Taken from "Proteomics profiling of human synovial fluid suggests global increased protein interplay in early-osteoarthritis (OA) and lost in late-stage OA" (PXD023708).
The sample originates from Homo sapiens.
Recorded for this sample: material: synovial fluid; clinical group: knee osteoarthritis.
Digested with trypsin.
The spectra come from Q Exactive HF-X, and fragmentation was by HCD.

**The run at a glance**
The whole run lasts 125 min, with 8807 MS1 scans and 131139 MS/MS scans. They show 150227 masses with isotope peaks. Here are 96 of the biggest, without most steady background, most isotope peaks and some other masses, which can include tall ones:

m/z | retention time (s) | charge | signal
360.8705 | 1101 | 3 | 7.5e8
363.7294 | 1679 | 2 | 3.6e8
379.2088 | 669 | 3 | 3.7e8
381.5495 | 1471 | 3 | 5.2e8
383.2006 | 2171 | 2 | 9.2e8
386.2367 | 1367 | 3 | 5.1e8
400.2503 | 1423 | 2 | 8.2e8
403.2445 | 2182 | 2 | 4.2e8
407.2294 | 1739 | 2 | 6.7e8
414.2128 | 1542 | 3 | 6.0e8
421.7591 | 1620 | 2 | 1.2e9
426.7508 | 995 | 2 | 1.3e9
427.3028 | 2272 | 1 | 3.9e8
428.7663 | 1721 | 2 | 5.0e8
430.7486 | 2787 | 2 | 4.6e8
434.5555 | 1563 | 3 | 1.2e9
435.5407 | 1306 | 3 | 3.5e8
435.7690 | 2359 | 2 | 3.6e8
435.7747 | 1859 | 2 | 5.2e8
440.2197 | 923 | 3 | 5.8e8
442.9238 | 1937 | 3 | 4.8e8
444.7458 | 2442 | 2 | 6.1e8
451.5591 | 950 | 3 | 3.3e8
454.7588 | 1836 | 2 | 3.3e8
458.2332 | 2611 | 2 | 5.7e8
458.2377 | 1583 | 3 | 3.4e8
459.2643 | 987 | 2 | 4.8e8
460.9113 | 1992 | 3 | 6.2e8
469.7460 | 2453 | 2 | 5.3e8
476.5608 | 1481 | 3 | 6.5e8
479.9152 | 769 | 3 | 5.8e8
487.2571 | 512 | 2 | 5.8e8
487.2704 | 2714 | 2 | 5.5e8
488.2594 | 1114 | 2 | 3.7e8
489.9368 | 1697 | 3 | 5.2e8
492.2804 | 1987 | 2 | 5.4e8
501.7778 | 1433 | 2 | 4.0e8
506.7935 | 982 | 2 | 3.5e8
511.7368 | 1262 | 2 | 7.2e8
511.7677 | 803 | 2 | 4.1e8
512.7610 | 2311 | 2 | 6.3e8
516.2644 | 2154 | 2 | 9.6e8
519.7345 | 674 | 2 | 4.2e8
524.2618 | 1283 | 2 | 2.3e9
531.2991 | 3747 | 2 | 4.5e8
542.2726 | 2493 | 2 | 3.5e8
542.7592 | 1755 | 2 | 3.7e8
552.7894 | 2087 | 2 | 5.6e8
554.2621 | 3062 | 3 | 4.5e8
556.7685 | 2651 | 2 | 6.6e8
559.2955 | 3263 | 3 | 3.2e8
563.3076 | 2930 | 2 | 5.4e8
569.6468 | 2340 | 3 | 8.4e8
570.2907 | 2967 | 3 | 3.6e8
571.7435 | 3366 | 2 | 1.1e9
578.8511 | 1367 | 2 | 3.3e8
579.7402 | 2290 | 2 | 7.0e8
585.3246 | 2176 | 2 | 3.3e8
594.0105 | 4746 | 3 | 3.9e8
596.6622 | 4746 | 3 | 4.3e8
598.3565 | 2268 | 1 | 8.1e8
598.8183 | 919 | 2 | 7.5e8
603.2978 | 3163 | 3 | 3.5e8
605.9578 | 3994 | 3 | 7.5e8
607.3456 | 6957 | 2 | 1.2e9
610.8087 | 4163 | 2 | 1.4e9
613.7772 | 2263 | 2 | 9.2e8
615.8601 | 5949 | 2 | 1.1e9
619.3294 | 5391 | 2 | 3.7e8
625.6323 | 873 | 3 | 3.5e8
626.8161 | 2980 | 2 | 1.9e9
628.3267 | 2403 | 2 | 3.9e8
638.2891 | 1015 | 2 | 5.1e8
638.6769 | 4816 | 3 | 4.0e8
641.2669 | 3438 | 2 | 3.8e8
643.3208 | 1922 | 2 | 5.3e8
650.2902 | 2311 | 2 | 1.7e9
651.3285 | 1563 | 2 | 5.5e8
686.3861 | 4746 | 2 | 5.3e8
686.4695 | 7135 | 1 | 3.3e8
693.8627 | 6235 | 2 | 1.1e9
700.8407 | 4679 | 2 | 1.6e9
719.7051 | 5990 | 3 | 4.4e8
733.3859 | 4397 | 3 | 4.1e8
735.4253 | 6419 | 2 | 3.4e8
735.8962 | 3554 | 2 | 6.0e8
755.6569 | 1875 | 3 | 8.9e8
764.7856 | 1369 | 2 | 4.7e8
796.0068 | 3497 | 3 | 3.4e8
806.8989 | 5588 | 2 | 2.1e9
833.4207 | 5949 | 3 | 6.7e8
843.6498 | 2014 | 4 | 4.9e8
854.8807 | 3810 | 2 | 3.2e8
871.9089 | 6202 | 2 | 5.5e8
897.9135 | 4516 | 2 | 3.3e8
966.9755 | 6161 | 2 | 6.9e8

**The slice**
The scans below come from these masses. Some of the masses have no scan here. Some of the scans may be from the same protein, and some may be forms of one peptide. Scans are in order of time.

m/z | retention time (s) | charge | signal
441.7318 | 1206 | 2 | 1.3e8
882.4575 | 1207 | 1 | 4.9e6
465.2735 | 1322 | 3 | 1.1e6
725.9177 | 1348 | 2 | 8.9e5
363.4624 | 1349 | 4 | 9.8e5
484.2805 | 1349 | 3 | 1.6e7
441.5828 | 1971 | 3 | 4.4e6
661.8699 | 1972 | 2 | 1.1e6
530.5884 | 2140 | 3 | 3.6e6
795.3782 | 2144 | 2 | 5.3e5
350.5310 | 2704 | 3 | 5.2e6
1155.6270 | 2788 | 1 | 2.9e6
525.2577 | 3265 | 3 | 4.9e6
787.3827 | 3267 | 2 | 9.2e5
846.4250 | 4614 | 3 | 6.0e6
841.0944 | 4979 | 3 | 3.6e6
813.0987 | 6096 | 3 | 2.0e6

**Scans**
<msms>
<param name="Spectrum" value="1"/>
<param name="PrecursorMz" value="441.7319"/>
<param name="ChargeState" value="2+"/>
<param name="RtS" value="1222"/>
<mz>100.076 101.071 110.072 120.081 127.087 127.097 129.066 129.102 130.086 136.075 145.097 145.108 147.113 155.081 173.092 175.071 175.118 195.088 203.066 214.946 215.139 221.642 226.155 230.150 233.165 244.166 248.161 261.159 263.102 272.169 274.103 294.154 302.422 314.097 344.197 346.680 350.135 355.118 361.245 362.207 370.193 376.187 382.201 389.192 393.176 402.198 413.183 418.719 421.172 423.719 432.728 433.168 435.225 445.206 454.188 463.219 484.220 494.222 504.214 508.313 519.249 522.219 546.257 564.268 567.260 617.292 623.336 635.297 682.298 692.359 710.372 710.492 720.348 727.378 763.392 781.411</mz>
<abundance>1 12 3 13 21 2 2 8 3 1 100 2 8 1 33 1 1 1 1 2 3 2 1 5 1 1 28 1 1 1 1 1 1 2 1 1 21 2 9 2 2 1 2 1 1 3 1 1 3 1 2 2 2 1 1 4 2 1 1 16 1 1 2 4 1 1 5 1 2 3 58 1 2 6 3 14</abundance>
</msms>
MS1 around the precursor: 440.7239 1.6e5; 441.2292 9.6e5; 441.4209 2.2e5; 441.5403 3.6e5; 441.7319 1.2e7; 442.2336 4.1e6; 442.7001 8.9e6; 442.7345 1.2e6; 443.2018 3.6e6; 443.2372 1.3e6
Sequence: TASDFITK
Assignment confidence: 99%
Could also be: none close
From: Gelsolin (GSN, P06396)
Fragment annotation:
- 120.081: F immonium
- 129.102: y1-H2O
- 130.086: y1-NH3
- 145.097: a2
- 147.113: y1
- 155.081: b2-H2O
- 173.092: b2
- 175.071: int. SD-CO
- 203.066: int. SD
- 215.139: int. IT
- 230.150: y2-H2O
- 233.165: int. FI-CO
- 248.161: y2
- 261.159: int. FI
- 263.102: int. DF
- 274.103: int. ASD
- 344.197: int. FIT-H2O
- 350.135: int. SDF
- 361.245: y3
- 362.207: int. FIT
- 376.187: int. DFI
- 382.201: y7-H2O(2+)
- 421.172: int. ASDF
- 432.728: precursor-H2O(2+)
- 463.219: int. SDFI
- 494.222: a5
- 504.214: b5-H2O
- 508.313: y4
- 522.219: b5
- 617.292: b6-H2O
- 623.336: y5
- 635.297: b6
- 692.359: y6-H2O
- 710.372: y6
- 763.392: y7-H2O
- 781.411: y7

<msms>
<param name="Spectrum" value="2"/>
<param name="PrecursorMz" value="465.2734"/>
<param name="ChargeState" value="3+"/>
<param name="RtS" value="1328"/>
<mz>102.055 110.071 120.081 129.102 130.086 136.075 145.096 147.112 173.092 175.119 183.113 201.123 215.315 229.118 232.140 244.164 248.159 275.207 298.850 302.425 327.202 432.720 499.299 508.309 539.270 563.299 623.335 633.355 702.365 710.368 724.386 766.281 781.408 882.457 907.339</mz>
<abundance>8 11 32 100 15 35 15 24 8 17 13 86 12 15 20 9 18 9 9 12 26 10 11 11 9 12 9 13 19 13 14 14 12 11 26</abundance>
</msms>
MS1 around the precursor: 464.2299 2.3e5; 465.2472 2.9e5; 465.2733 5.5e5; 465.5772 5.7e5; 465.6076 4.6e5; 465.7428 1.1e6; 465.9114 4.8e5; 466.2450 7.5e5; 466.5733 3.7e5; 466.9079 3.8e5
Against scan 1, this peptide measures about 511.35 Da heavier. The peaks in common include that scan's y1, y2, y4, y5, y6 and y7.
Sequence: KAALKTASDFITK
Assignment confidence: 99%
Could also be: none close
From: Gelsolin (GSN, P06396)
Fragment annotation:
- 120.081: F immonium
- 129.102: y1-H2O
- 130.086: y1-NH3
- 147.112: y1
- 183.113: b2-NH3
- 248.159: y2
- 432.720: y8-H2O(2+)
- 508.309: y4
- 623.335: y5
- 633.355: y12(2+)
- 710.368: y6
- 781.408: y7
- 882.457: y8

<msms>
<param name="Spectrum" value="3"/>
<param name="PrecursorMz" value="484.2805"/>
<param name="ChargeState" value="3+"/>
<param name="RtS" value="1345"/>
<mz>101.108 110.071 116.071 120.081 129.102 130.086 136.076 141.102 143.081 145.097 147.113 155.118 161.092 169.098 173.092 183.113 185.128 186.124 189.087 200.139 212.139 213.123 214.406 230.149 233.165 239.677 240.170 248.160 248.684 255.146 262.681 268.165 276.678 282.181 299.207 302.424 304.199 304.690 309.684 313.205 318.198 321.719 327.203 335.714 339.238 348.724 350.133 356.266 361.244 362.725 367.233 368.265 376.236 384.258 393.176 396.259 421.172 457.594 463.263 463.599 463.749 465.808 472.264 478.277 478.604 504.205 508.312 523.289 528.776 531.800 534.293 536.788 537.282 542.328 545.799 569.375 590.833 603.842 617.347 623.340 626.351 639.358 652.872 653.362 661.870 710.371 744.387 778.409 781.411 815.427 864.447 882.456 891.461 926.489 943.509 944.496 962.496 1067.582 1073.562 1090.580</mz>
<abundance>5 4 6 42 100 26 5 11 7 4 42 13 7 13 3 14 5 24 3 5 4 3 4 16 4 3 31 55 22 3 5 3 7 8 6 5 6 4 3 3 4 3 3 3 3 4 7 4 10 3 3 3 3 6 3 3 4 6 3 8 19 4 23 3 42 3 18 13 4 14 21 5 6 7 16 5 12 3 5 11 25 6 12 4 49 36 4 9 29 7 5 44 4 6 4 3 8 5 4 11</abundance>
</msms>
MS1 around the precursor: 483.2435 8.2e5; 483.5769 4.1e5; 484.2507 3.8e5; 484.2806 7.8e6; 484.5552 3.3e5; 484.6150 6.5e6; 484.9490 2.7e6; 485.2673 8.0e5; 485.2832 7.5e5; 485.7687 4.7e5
Relative to scan 2, the neutral mass is about 57.02 Da heavier. The peaks in common include that scan's y1, y2, y4, y5, y6, y7 and y8. Shifted by that mass, divided by the ion's charge: that scan's y12(2+) to 661.870.
Sequence: KAALK[+57.0215]TASDFITK
Assignment confidence: 90%
Could also be: none close
From: Gelsolin (GSN, P06396)
Fragment annotation:
- 101.108: a1
- 116.071: y2-NH3(2+)
- 120.081: F immonium
- 129.102: y1-H2O
- 130.086: y1-NH3
- 143.081: int. AA
- 145.097: int. TA-CO
- 147.113: y1
- 173.092: int. TA
- 183.113: b2-NH3
- 185.128: int. AL
- 200.139: b2
- 230.149: y2-H2O
- 248.160: y2
- 276.678: b5-NH3(2+)
- 299.207: int. LK[+57.0215]
- 327.203: b6-NH3(2+)
- 335.714: b6(2+)
- 350.133: int. SDF
- 356.266: a4
- 361.244: y3
- 362.725: b7-NH3(2+)
- 367.233: b4-NH3
- 384.258: b4
- 421.172: int. ASDF
- 463.263: b9-H2O(2+)
- 463.749: b9-NH3(2+)
- 472.264: b9(2+)
- 478.277: precursor-H2O(3+)
- 478.604: precursor-NH3(3+)
- 508.312: y4
- 534.293: y9(2+)
- 536.788: b10-H2O(2+)
- 537.282: b10-NH3(2+)
- 545.799: b10(2+)
- 569.375: b5
- 590.833: y10(2+)
- 617.347: y11-H2O(2+)
- 623.340: y5
- 626.351: y11(2+)
- 652.872: b12(2+)
- 653.362: y12-NH3(2+)
- 661.870: y12(2+)
- 710.371: y6
- 781.411: y7
- 864.447: y8-H2O
- 882.456: y8
- 926.489: b9-NH3
- 943.509: b9
- 1067.582: y9
- 1073.562: b10-NH3
- 1090.580: b10

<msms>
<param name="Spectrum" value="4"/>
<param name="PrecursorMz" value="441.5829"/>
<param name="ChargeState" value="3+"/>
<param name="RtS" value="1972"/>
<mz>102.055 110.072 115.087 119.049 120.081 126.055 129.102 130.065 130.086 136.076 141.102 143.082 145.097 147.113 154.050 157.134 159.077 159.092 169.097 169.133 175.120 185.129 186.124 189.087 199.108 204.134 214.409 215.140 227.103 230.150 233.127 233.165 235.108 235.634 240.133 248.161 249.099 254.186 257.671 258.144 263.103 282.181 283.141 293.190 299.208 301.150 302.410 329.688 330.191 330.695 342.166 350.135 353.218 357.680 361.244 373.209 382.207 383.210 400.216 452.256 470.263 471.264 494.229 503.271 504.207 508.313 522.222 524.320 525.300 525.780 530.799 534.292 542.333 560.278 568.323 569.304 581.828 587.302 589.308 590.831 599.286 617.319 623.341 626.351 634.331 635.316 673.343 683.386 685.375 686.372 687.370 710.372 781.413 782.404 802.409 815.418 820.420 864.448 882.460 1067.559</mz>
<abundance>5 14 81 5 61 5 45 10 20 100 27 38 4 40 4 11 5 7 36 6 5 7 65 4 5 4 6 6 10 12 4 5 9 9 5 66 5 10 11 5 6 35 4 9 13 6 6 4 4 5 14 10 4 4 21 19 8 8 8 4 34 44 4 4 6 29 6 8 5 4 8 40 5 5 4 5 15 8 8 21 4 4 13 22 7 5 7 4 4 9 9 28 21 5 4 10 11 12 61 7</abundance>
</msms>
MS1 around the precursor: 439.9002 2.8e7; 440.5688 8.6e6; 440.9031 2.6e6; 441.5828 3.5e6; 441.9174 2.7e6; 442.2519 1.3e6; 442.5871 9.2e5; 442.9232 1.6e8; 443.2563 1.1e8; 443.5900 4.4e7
Relative to scan 2, the neutral mass is about 71.07 Da lighter. Shared peaks include scan 2's y1, y2, y4, y5, y6, y7 and y8.
Sequence: AALK[+57.0215]TASDFITK
Assignment confidence: 90%
Could also be: none close
From: Gelsolin (GSN, P06396)
Fragment annotation:
- 115.087: a2
- 120.081: F immonium
- 129.102: y1-H2O
- 130.086: y1-NH3
- 143.082: b2
- 147.113: y1
- 157.134: int. AL-CO
- 159.077: int. AS
- 185.129: int. AL
- 215.140: int. IT
- 230.150: y2-H2O
- 235.108: int. DF-CO
- 248.161: y2
- 263.103: int. DF
- 299.208: int. LK[+57.0215]
- 350.135: int. SDF
- 361.244: y3
- 382.207: y7-H2O(2+)
- 508.313: y4
- 524.320: b5-H2O
- 525.300: b5-NH3
- 525.780: y9-NH3(2+)
- 534.292: y9(2+)
- 542.333: b5
- 581.828: y10-H2O(2+)
- 590.831: y10(2+)
- 623.341: y5
- 626.351: y11(2+)
- 710.372: y6
- 781.413: y7
- 815.418: b8
- 864.448: y8-H2O
- 882.460: y8
- 1067.559: y9

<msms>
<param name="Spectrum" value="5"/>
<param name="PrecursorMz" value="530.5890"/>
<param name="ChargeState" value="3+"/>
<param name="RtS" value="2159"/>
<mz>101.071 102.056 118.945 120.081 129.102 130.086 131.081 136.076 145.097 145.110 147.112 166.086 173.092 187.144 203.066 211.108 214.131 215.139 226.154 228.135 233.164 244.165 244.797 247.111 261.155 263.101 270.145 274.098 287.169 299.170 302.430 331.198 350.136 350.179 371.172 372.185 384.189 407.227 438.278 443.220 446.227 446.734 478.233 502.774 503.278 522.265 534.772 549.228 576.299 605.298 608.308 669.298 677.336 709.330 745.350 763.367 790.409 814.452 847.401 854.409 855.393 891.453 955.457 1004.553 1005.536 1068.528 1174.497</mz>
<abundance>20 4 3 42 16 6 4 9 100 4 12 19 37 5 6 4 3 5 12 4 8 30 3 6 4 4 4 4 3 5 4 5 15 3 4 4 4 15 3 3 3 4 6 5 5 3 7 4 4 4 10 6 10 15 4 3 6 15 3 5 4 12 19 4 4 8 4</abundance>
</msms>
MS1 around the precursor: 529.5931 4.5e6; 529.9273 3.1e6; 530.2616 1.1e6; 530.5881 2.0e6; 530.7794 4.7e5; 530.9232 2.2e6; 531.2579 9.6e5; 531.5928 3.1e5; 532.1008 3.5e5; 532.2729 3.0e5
Against scan 1, the neutral mass is about 707.30 Da heavier. Shared peaks include scan 1's b2 and y1. Shifted by that mass: that scan's y2 to 955.457 (y7 here), y3 to 1068.528 (y8 here).
Sequence: TASDFITK[+57.0215]M[+15.9949]DYPK
Assignment confidence: 90%
Could also be: none close
From: Gelsolin (GSN, P06396)
Fragment annotation:
- 120.081: F immonium
- 129.102: y1-H2O
- 130.086: y1-NH3
- 136.076: Y immonium
- 145.097: a2
- 147.112: y1
- 173.092: b2
- 187.144: int. IT-CO
- 203.066: int. SD
- 215.139: int. IT
- 226.154: y2-H2O
- 244.165: y2
- 263.101: int. DF
- 287.169: int. TK[+57.0215]
- 350.136: int. SDF
- 407.227: y3
- 478.233: y7(2+)
- 502.774: y8-CH4SO(2+)
- 503.278: y8-CH4SO(2+) isotope
- 522.265: y4
- 534.772: y8(2+)
- 605.298: y5-CH4SO
- 608.308: y9(2+)
- 669.298: y5
- 677.336: y11-CH4SO(2+)
- 709.330: y11(2+)
- 790.409: y6-CH4SO
- 854.409: y6
- 891.453: y7-CH4SO
- 955.457: y7
- 1068.528: y8

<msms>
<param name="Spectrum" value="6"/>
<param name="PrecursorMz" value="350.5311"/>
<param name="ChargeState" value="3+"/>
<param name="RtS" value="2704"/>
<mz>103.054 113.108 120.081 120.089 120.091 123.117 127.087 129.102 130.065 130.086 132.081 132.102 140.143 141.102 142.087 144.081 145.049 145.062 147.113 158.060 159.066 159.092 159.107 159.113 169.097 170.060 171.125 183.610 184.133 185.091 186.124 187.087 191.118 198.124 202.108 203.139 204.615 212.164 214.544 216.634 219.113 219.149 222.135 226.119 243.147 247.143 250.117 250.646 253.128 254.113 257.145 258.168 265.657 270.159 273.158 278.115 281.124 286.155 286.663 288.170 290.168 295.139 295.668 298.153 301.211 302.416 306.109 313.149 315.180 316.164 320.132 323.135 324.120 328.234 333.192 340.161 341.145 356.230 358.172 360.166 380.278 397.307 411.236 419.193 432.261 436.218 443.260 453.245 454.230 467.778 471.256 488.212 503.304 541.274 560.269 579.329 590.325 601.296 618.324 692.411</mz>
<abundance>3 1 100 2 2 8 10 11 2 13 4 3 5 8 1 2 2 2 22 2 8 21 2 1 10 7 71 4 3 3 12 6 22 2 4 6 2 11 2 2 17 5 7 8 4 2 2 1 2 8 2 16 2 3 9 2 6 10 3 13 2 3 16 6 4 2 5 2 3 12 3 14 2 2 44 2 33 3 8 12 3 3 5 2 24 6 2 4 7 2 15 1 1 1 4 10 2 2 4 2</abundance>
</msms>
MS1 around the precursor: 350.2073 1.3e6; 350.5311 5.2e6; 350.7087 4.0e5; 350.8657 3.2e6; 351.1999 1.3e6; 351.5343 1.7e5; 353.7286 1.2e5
Sequence: DGK[+57.0215]IFVWK
Assignment confidence: 70%
Could also be: none close
From: Gelsolin (GSN, P06396), if the peptide is right
Fragment annotation:
- 120.081: F immonium
- 129.102: y1-H2O
- 130.086: y1-NH3
- 145.062: a2
- 147.113: y1
- 159.092: W immonium
- 216.634: y3(2+)
- 219.149: int. FV-CO
- 243.147: int. GK[+57.0215]
- 247.143: int. FV
- 286.155: int. VW
- 290.168: y4(2+)
- 315.180: y2-H2O
- 316.164: y2-NH3
- 333.192: y2
- 340.161: b3-H2O
- 341.145: b3-NH3
- 356.230: int. GK[+57.0215]I
- 358.172: b3
- 432.261: y3
- 443.260: a4
- 453.245: b4-H2O
- 454.230: b4-NH3
- 467.778: y7(2+)
- 471.256: b4
- 579.329: y4
- 601.296: b5-NH3
- 618.324: b5
- 692.411: y5

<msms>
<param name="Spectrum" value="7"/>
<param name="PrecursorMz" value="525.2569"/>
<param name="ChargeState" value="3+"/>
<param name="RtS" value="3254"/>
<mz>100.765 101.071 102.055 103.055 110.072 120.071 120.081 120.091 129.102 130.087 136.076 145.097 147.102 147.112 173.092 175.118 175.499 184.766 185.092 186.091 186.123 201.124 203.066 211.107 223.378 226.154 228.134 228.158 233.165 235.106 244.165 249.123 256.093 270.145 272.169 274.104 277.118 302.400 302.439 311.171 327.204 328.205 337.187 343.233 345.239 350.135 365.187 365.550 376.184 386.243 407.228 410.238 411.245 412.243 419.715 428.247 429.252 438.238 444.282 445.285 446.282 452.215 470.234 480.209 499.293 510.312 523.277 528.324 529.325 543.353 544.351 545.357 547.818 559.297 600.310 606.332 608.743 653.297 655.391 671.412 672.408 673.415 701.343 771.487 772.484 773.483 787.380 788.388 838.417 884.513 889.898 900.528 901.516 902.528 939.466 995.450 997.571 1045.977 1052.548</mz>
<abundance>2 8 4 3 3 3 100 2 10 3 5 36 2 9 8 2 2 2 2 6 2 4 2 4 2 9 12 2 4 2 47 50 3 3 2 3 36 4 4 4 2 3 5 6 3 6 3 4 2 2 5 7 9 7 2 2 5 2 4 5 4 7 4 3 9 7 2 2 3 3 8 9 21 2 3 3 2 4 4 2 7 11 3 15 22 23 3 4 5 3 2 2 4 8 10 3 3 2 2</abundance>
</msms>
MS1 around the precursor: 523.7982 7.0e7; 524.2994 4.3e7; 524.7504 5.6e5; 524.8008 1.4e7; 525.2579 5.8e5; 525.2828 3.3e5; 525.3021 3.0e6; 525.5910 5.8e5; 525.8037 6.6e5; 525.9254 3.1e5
Compared with scan 5, this peptide measures about 16.00 Da lighter. Shared peaks include scan 5's b2, y1, y2 and y3. Shifted by that mass, divided by the ion's charge: that scan's y5 to 653.297, y6 to 838.417, y7 to 939.466, y7(2+) to 470.234, y8 to 1052.548.
Sequence: TASDFITK[+57.0215]MDYPK
Assignment confidence: 75%
Could also be: none close
From: Gelsolin (GSN, P06396), if the peptide is right
Fragment annotation:
- 120.081: F immonium
- 129.102: y1-H2O
- 130.087: y1-NH3
- 136.076: Y immonium
- 145.097: a2
- 147.112: y1
- 173.092: b2
- 226.154: y2-H2O
- 244.165: y2
- 256.093: int. ASD-H2O
- 274.104: int. ASD
- 350.135: int. SDF
- 376.184: int. DFI
- 407.228: y3
- 419.715: y6(2+)
- 470.234: y7(2+)
- 600.310: y9(2+)
- 653.297: y5
- 701.343: y11(2+)
- 787.380: precursor(2+)
- 838.417: y6
- 939.466: y7
- 1052.548: y8

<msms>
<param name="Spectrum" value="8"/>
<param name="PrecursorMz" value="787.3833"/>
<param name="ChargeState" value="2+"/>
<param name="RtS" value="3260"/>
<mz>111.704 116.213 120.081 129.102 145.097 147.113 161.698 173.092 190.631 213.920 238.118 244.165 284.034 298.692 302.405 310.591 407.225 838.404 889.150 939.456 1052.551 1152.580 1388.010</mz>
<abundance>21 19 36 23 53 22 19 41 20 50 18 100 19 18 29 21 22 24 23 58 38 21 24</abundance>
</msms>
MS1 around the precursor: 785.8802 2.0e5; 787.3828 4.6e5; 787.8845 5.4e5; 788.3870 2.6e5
Relative to scan 5, this peptide measures about 15.99 Da lighter. Shared peaks include that scan's b2, y1, y2 and y3. Moved by the same mass: scan 5's y6 to 838.404, y7 to 939.456, y8 to 1052.551.
Sequence: TASDFITK[+57.0215]MDYPK
Assignment confidence: 60%
Could also be: TASDFITKM[+57.0215]DYPK, 10%; TASDFITKMD[+57.0215]YPK, 5%
Positional isomers that this scan does not fully resolve.
From: Gelsolin (GSN, P06396), if the peptide is right
Fragment annotation for the leading candidate:
- 120.081: F immonium
- 129.102: y1-H2O
- 145.097: a2
- 147.113: y1
- 173.092: b2
- 244.165: y2
- 407.225: y3
- 838.404: y6
- 939.456: y7
- 1052.551: y8

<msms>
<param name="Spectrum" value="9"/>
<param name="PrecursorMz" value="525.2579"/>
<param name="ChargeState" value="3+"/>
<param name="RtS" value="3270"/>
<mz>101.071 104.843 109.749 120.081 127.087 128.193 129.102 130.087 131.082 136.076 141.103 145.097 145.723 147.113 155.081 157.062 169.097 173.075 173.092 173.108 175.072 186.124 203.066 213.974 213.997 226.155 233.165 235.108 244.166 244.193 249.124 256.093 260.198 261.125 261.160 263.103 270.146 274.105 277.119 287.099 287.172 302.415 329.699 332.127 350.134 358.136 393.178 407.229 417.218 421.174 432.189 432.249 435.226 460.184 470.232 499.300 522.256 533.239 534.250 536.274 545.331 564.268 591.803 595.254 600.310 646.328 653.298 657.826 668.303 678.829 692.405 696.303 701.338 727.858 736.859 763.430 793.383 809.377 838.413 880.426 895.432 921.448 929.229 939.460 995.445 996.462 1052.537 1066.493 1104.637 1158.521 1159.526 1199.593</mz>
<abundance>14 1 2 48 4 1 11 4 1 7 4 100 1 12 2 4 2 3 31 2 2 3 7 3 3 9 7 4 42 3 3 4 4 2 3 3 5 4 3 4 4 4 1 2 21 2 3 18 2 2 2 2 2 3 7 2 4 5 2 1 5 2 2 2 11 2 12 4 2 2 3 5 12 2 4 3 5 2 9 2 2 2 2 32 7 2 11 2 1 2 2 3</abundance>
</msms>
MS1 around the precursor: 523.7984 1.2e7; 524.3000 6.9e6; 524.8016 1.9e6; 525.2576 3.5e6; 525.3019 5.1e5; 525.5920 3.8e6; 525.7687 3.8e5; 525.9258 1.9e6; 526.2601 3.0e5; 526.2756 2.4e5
Against scan 5, the neutral mass is about 15.99 Da lighter. Shared peaks include scan 5's b2, y1, y2, y3 and y4. Shifted by that mass, divided by the ion's charge: that scan's y5 to 653.298, y6 to 838.413, y7 to 939.460, y7(2+) to 470.232, y8 to 1052.537.
Sequence: TASDFITK[+57.0215]MDYPK
Assignment confidence: 75%
Could also be: none close
From: Gelsolin (GSN, P06396), if the peptide is right
Fragment annotation:
- 120.081: F immonium
- 129.102: y1-H2O
- 130.087: y1-NH3
- 136.076: Y immonium
- 145.097: a2
- 147.113: y1
- 155.081: b2-H2O
- 173.092: b2
- 175.072: int. SD-CO
- 203.066: int. SD
- 226.155: y2-H2O
- 233.165: int. FI-CO
- 235.108: int. DF-CO
- 244.166: y2
- 256.093: int. ASD-H2O
- 261.125: int. YP
- 261.160: int. FI
- 263.103: int. DF
- 274.105: int. ASD
- 287.172: int. TK[+57.0215]
- 350.134: int. SDF
- 407.229: y3
- 421.174: int. ASDF
- 432.189: int. K[+57.0215]MD
- 470.232: y7(2+)
- 522.256: y4
- 533.239: int. TK[+57.0215]MD
- 591.803: y9-NH3(2+)
- 595.254: int. K[+57.0215]MDY
- 600.310: y9(2+)
- 653.298: y5
- 657.826: y10(2+)
- 701.338: y11(2+)
- 727.858: y12-H2O(2+)
- 736.859: y12(2+)
- 838.413: y6
- 921.448: y7-H2O
- 939.460: y7
- 1052.537: y8

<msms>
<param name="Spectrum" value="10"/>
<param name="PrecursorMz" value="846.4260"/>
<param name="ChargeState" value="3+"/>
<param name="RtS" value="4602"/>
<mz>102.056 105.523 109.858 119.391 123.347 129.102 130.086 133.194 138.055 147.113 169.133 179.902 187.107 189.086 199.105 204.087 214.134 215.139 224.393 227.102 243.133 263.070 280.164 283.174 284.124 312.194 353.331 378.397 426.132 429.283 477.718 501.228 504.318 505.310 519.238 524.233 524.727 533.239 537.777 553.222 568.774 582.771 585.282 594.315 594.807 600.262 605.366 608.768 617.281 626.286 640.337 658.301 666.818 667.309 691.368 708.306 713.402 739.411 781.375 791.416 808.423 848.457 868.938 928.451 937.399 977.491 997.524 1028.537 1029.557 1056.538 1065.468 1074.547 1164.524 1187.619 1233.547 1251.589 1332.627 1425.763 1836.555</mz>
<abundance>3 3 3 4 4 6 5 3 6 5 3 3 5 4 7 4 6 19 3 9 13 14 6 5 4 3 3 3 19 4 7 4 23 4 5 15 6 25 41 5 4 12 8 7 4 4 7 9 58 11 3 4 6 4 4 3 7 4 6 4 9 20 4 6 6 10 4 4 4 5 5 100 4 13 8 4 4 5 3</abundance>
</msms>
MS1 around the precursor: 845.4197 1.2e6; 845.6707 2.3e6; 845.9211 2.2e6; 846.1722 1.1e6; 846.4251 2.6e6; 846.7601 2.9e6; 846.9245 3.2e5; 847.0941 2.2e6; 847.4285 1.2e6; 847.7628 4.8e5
Sequence: M[+15.9949]DYPK[+57.0215]QTQVSVLPEGGETPLFK
Assignment confidence: 70%
Could also be: none close
From: Gelsolin (GSN, P06396), if the peptide is right
Fragment annotation:
- 102.056: E immonium
- 129.102: y1-H2O
- 130.086: y1-NH3
- 147.113: y1
- 187.107: int. VS
- 227.102: int. PE
- 263.070: b2
- 283.174: int. PK[+57.0215]
- 284.124: int. PEG
- 312.194: int. TPL
- 426.132: b3
- 504.318: y4
- 524.233: b8-H2O(2+)
- 524.727: b8-NH3(2+)
- 533.239: b8(2+)
- 537.777: y10(2+)
- 582.771: b9(2+)
- 594.315: y11(2+)
- 605.366: y5
- 617.281: b10-H2O(2+)
- 626.286: b10(2+)
- 640.337: int. PK[+57.0215]QTQ
- 666.818: b11-H2O(2+)
- 667.309: b11-NH3(2+)
- 708.306: b5
- 739.411: int. PK[+57.0215]QTQV
- 791.416: y7
- 848.457: y8
- 937.399: b7
- 977.491: y9
- 1056.538: y10-H2O
- 1065.468: b8
- 1074.547: y10
- 1164.524: b9
- 1187.619: y11
- 1233.547: b10-H2O
- 1251.589: b10
- 1332.627: b11-H2O

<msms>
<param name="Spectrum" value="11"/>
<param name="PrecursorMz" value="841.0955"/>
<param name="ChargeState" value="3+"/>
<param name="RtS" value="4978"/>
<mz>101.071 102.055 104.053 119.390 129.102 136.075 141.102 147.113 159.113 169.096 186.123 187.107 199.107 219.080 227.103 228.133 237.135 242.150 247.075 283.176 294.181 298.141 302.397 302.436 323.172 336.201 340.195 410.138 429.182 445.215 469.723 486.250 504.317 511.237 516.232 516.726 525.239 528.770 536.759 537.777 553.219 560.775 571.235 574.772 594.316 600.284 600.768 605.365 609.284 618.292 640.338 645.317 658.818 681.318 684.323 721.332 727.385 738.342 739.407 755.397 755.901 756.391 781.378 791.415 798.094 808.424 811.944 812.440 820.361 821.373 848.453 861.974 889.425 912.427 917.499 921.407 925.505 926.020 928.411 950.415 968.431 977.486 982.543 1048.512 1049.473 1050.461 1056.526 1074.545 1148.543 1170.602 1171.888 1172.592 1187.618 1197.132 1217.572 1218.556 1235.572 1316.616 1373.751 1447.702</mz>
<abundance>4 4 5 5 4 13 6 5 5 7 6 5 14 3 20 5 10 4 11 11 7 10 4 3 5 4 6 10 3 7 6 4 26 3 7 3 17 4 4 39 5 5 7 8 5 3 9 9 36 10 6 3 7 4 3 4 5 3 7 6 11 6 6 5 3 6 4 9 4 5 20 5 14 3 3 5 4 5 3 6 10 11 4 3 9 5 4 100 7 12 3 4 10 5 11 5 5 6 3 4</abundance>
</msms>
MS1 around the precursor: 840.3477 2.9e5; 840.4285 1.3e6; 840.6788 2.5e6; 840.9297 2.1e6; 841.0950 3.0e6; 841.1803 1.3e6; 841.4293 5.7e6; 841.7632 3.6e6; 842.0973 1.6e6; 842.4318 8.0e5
Sequence: MDYPK[+57.0215]QTQVSVLPEGGETPLFK
Assignment confidence: 70%
Could also be: none close
From: Gelsolin (GSN, P06396), if the peptide is right
Fragment annotation:
- 101.071: Q immonium
- 102.055: E immonium
- 104.053: M immonium
- 129.102: y1-H2O
- 136.075: Y immonium
- 147.113: y1
- 159.113: int. VS-CO
- 169.096: int. VS-H2O
- 187.107: int. VS
- 199.107: int. TP
- 219.080: a2
- 227.103: int. PE
- 228.133: int. QV
- 247.075: b2
- 283.176: int. PK[+57.0215]
- 294.181: y2
- 410.138: b3
- 504.317: y4
- 516.232: b8-H2O(2+)
- 516.726: b8-NH3(2+)
- 525.239: b8(2+)
- 528.770: y10-H2O(2+)
- 537.777: y10(2+)
- 571.235: int. PEGGET
- 574.772: b9(2+)
- 594.316: y11(2+)
- 605.365: y5
- 609.284: b10-H2O(2+)
- 618.292: b10(2+)
- 640.338: int. PK[+57.0215]QTQ
- 658.818: b11-H2O(2+)
- 739.407: int. PK[+57.0215]QTQV
- 820.361: b6
- 848.453: y8
- 921.407: b7
- 977.486: y9
- 1049.473: b8
- 1056.526: y10-H2O
- 1074.545: y10
- 1148.543: b9
- 1170.602: y11-NH3
- 1187.618: y11
- 1217.572: b10-H2O
- 1218.556: b10-NH3
- 1235.572: b10
- 1316.616: b11-H2O
- 1373.751: y13
- 1447.702: b12

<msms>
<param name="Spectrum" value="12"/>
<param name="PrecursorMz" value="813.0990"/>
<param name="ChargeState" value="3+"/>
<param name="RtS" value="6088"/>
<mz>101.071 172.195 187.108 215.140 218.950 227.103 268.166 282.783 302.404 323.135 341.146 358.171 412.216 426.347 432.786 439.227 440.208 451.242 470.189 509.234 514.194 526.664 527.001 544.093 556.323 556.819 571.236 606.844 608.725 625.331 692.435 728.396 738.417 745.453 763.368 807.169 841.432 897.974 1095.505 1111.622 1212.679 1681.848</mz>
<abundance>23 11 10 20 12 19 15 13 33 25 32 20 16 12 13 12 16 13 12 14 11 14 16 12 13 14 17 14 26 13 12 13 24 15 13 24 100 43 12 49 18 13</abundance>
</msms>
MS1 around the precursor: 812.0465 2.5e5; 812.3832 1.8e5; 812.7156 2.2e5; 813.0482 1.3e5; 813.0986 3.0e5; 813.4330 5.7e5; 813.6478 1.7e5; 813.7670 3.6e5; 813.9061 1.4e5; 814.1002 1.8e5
Sequence: QTQVSVLPEGGETPLFK[+57.0215]QFFK
Assignment confidence: 20%
Could also be: QTQVSVLPEGGETPLFKQFFK[+57.0215], 15%
Positional isomers that this scan does not fully resolve.
From: Gelsolin (GSN, P06396), if the peptide is right
Fragment annotation for the leading candidate:
- 101.071: a1
- 187.108: int. VS
- 227.103: int. PE
- 341.146: b3-NH3
- 358.171: b3
- 439.227: b4-H2O
- 440.208: b4-NH3
- 451.242: y6(2+)
- 470.189: int. PEGGE
- 556.323: y8(2+)
- 571.236: int. PEGGET
- 606.844: y9(2+)
- 625.331: b6-H2O
- 728.396: y12(2+)
- 738.417: b7-H2O
- 841.432: y14(2+)
- 897.974: y15(2+)
- 1111.622: y8
- 1212.679: y9
- 1681.848: y14

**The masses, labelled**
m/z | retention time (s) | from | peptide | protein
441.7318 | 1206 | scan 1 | TASDFITK | GSN
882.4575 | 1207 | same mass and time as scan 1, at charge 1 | TASDFITK | GSN
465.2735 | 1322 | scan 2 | KAALKTASDFITK | GSN
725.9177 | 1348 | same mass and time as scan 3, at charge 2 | KAALK[+57.0215]TASDFITK | GSN
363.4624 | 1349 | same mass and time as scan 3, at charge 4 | KAALK[+57.0215]TASDFITK | GSN
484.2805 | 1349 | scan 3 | KAALK[+57.0215]TASDFITK | GSN
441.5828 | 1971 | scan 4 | AALK[+57.0215]TASDFITK | GSN
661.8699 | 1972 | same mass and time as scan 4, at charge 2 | AALK[+57.0215]TASDFITK | GSN
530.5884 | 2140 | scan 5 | TASDFITK[+57.0215]M[+15.9949]DYPK | GSN
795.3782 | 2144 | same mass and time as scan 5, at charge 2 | TASDFITK[+57.0215]M[+15.9949]DYPK | GSN
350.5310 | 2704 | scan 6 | DGK[+57.0215]IFVWK (uncertain) | GSN, if the peptide is right
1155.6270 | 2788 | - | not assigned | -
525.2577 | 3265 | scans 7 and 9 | TASDFITK[+57.0215]MDYPK (uncertain) | GSN, if the peptide is right
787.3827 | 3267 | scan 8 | TASDFITK[+57.0215]MDYPK (uncertain) | GSN, if the peptide is right
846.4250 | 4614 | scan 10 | M[+15.9949]DYPK[+57.0215]QTQVSVLPEGGETPLFK (uncertain) | GSN, if the peptide is right
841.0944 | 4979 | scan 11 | MDYPK[+57.0215]QTQVSVLPEGGETPLFK (uncertain) | GSN, if the peptide is right
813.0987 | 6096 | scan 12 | QTQVSVLPEGGETPLFK[+57.0215]QFFK (only a guess) | GSN, if the peptide is right

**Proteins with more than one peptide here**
- Scans 1, 2, 3, 4 and 5: 4 peptides of Gelsolin (GSN, P06396). These scans cover residues 356-373 of its 782 residues. Scans 6, 7, 8, 9, 10, 11 and 12 may belong here too.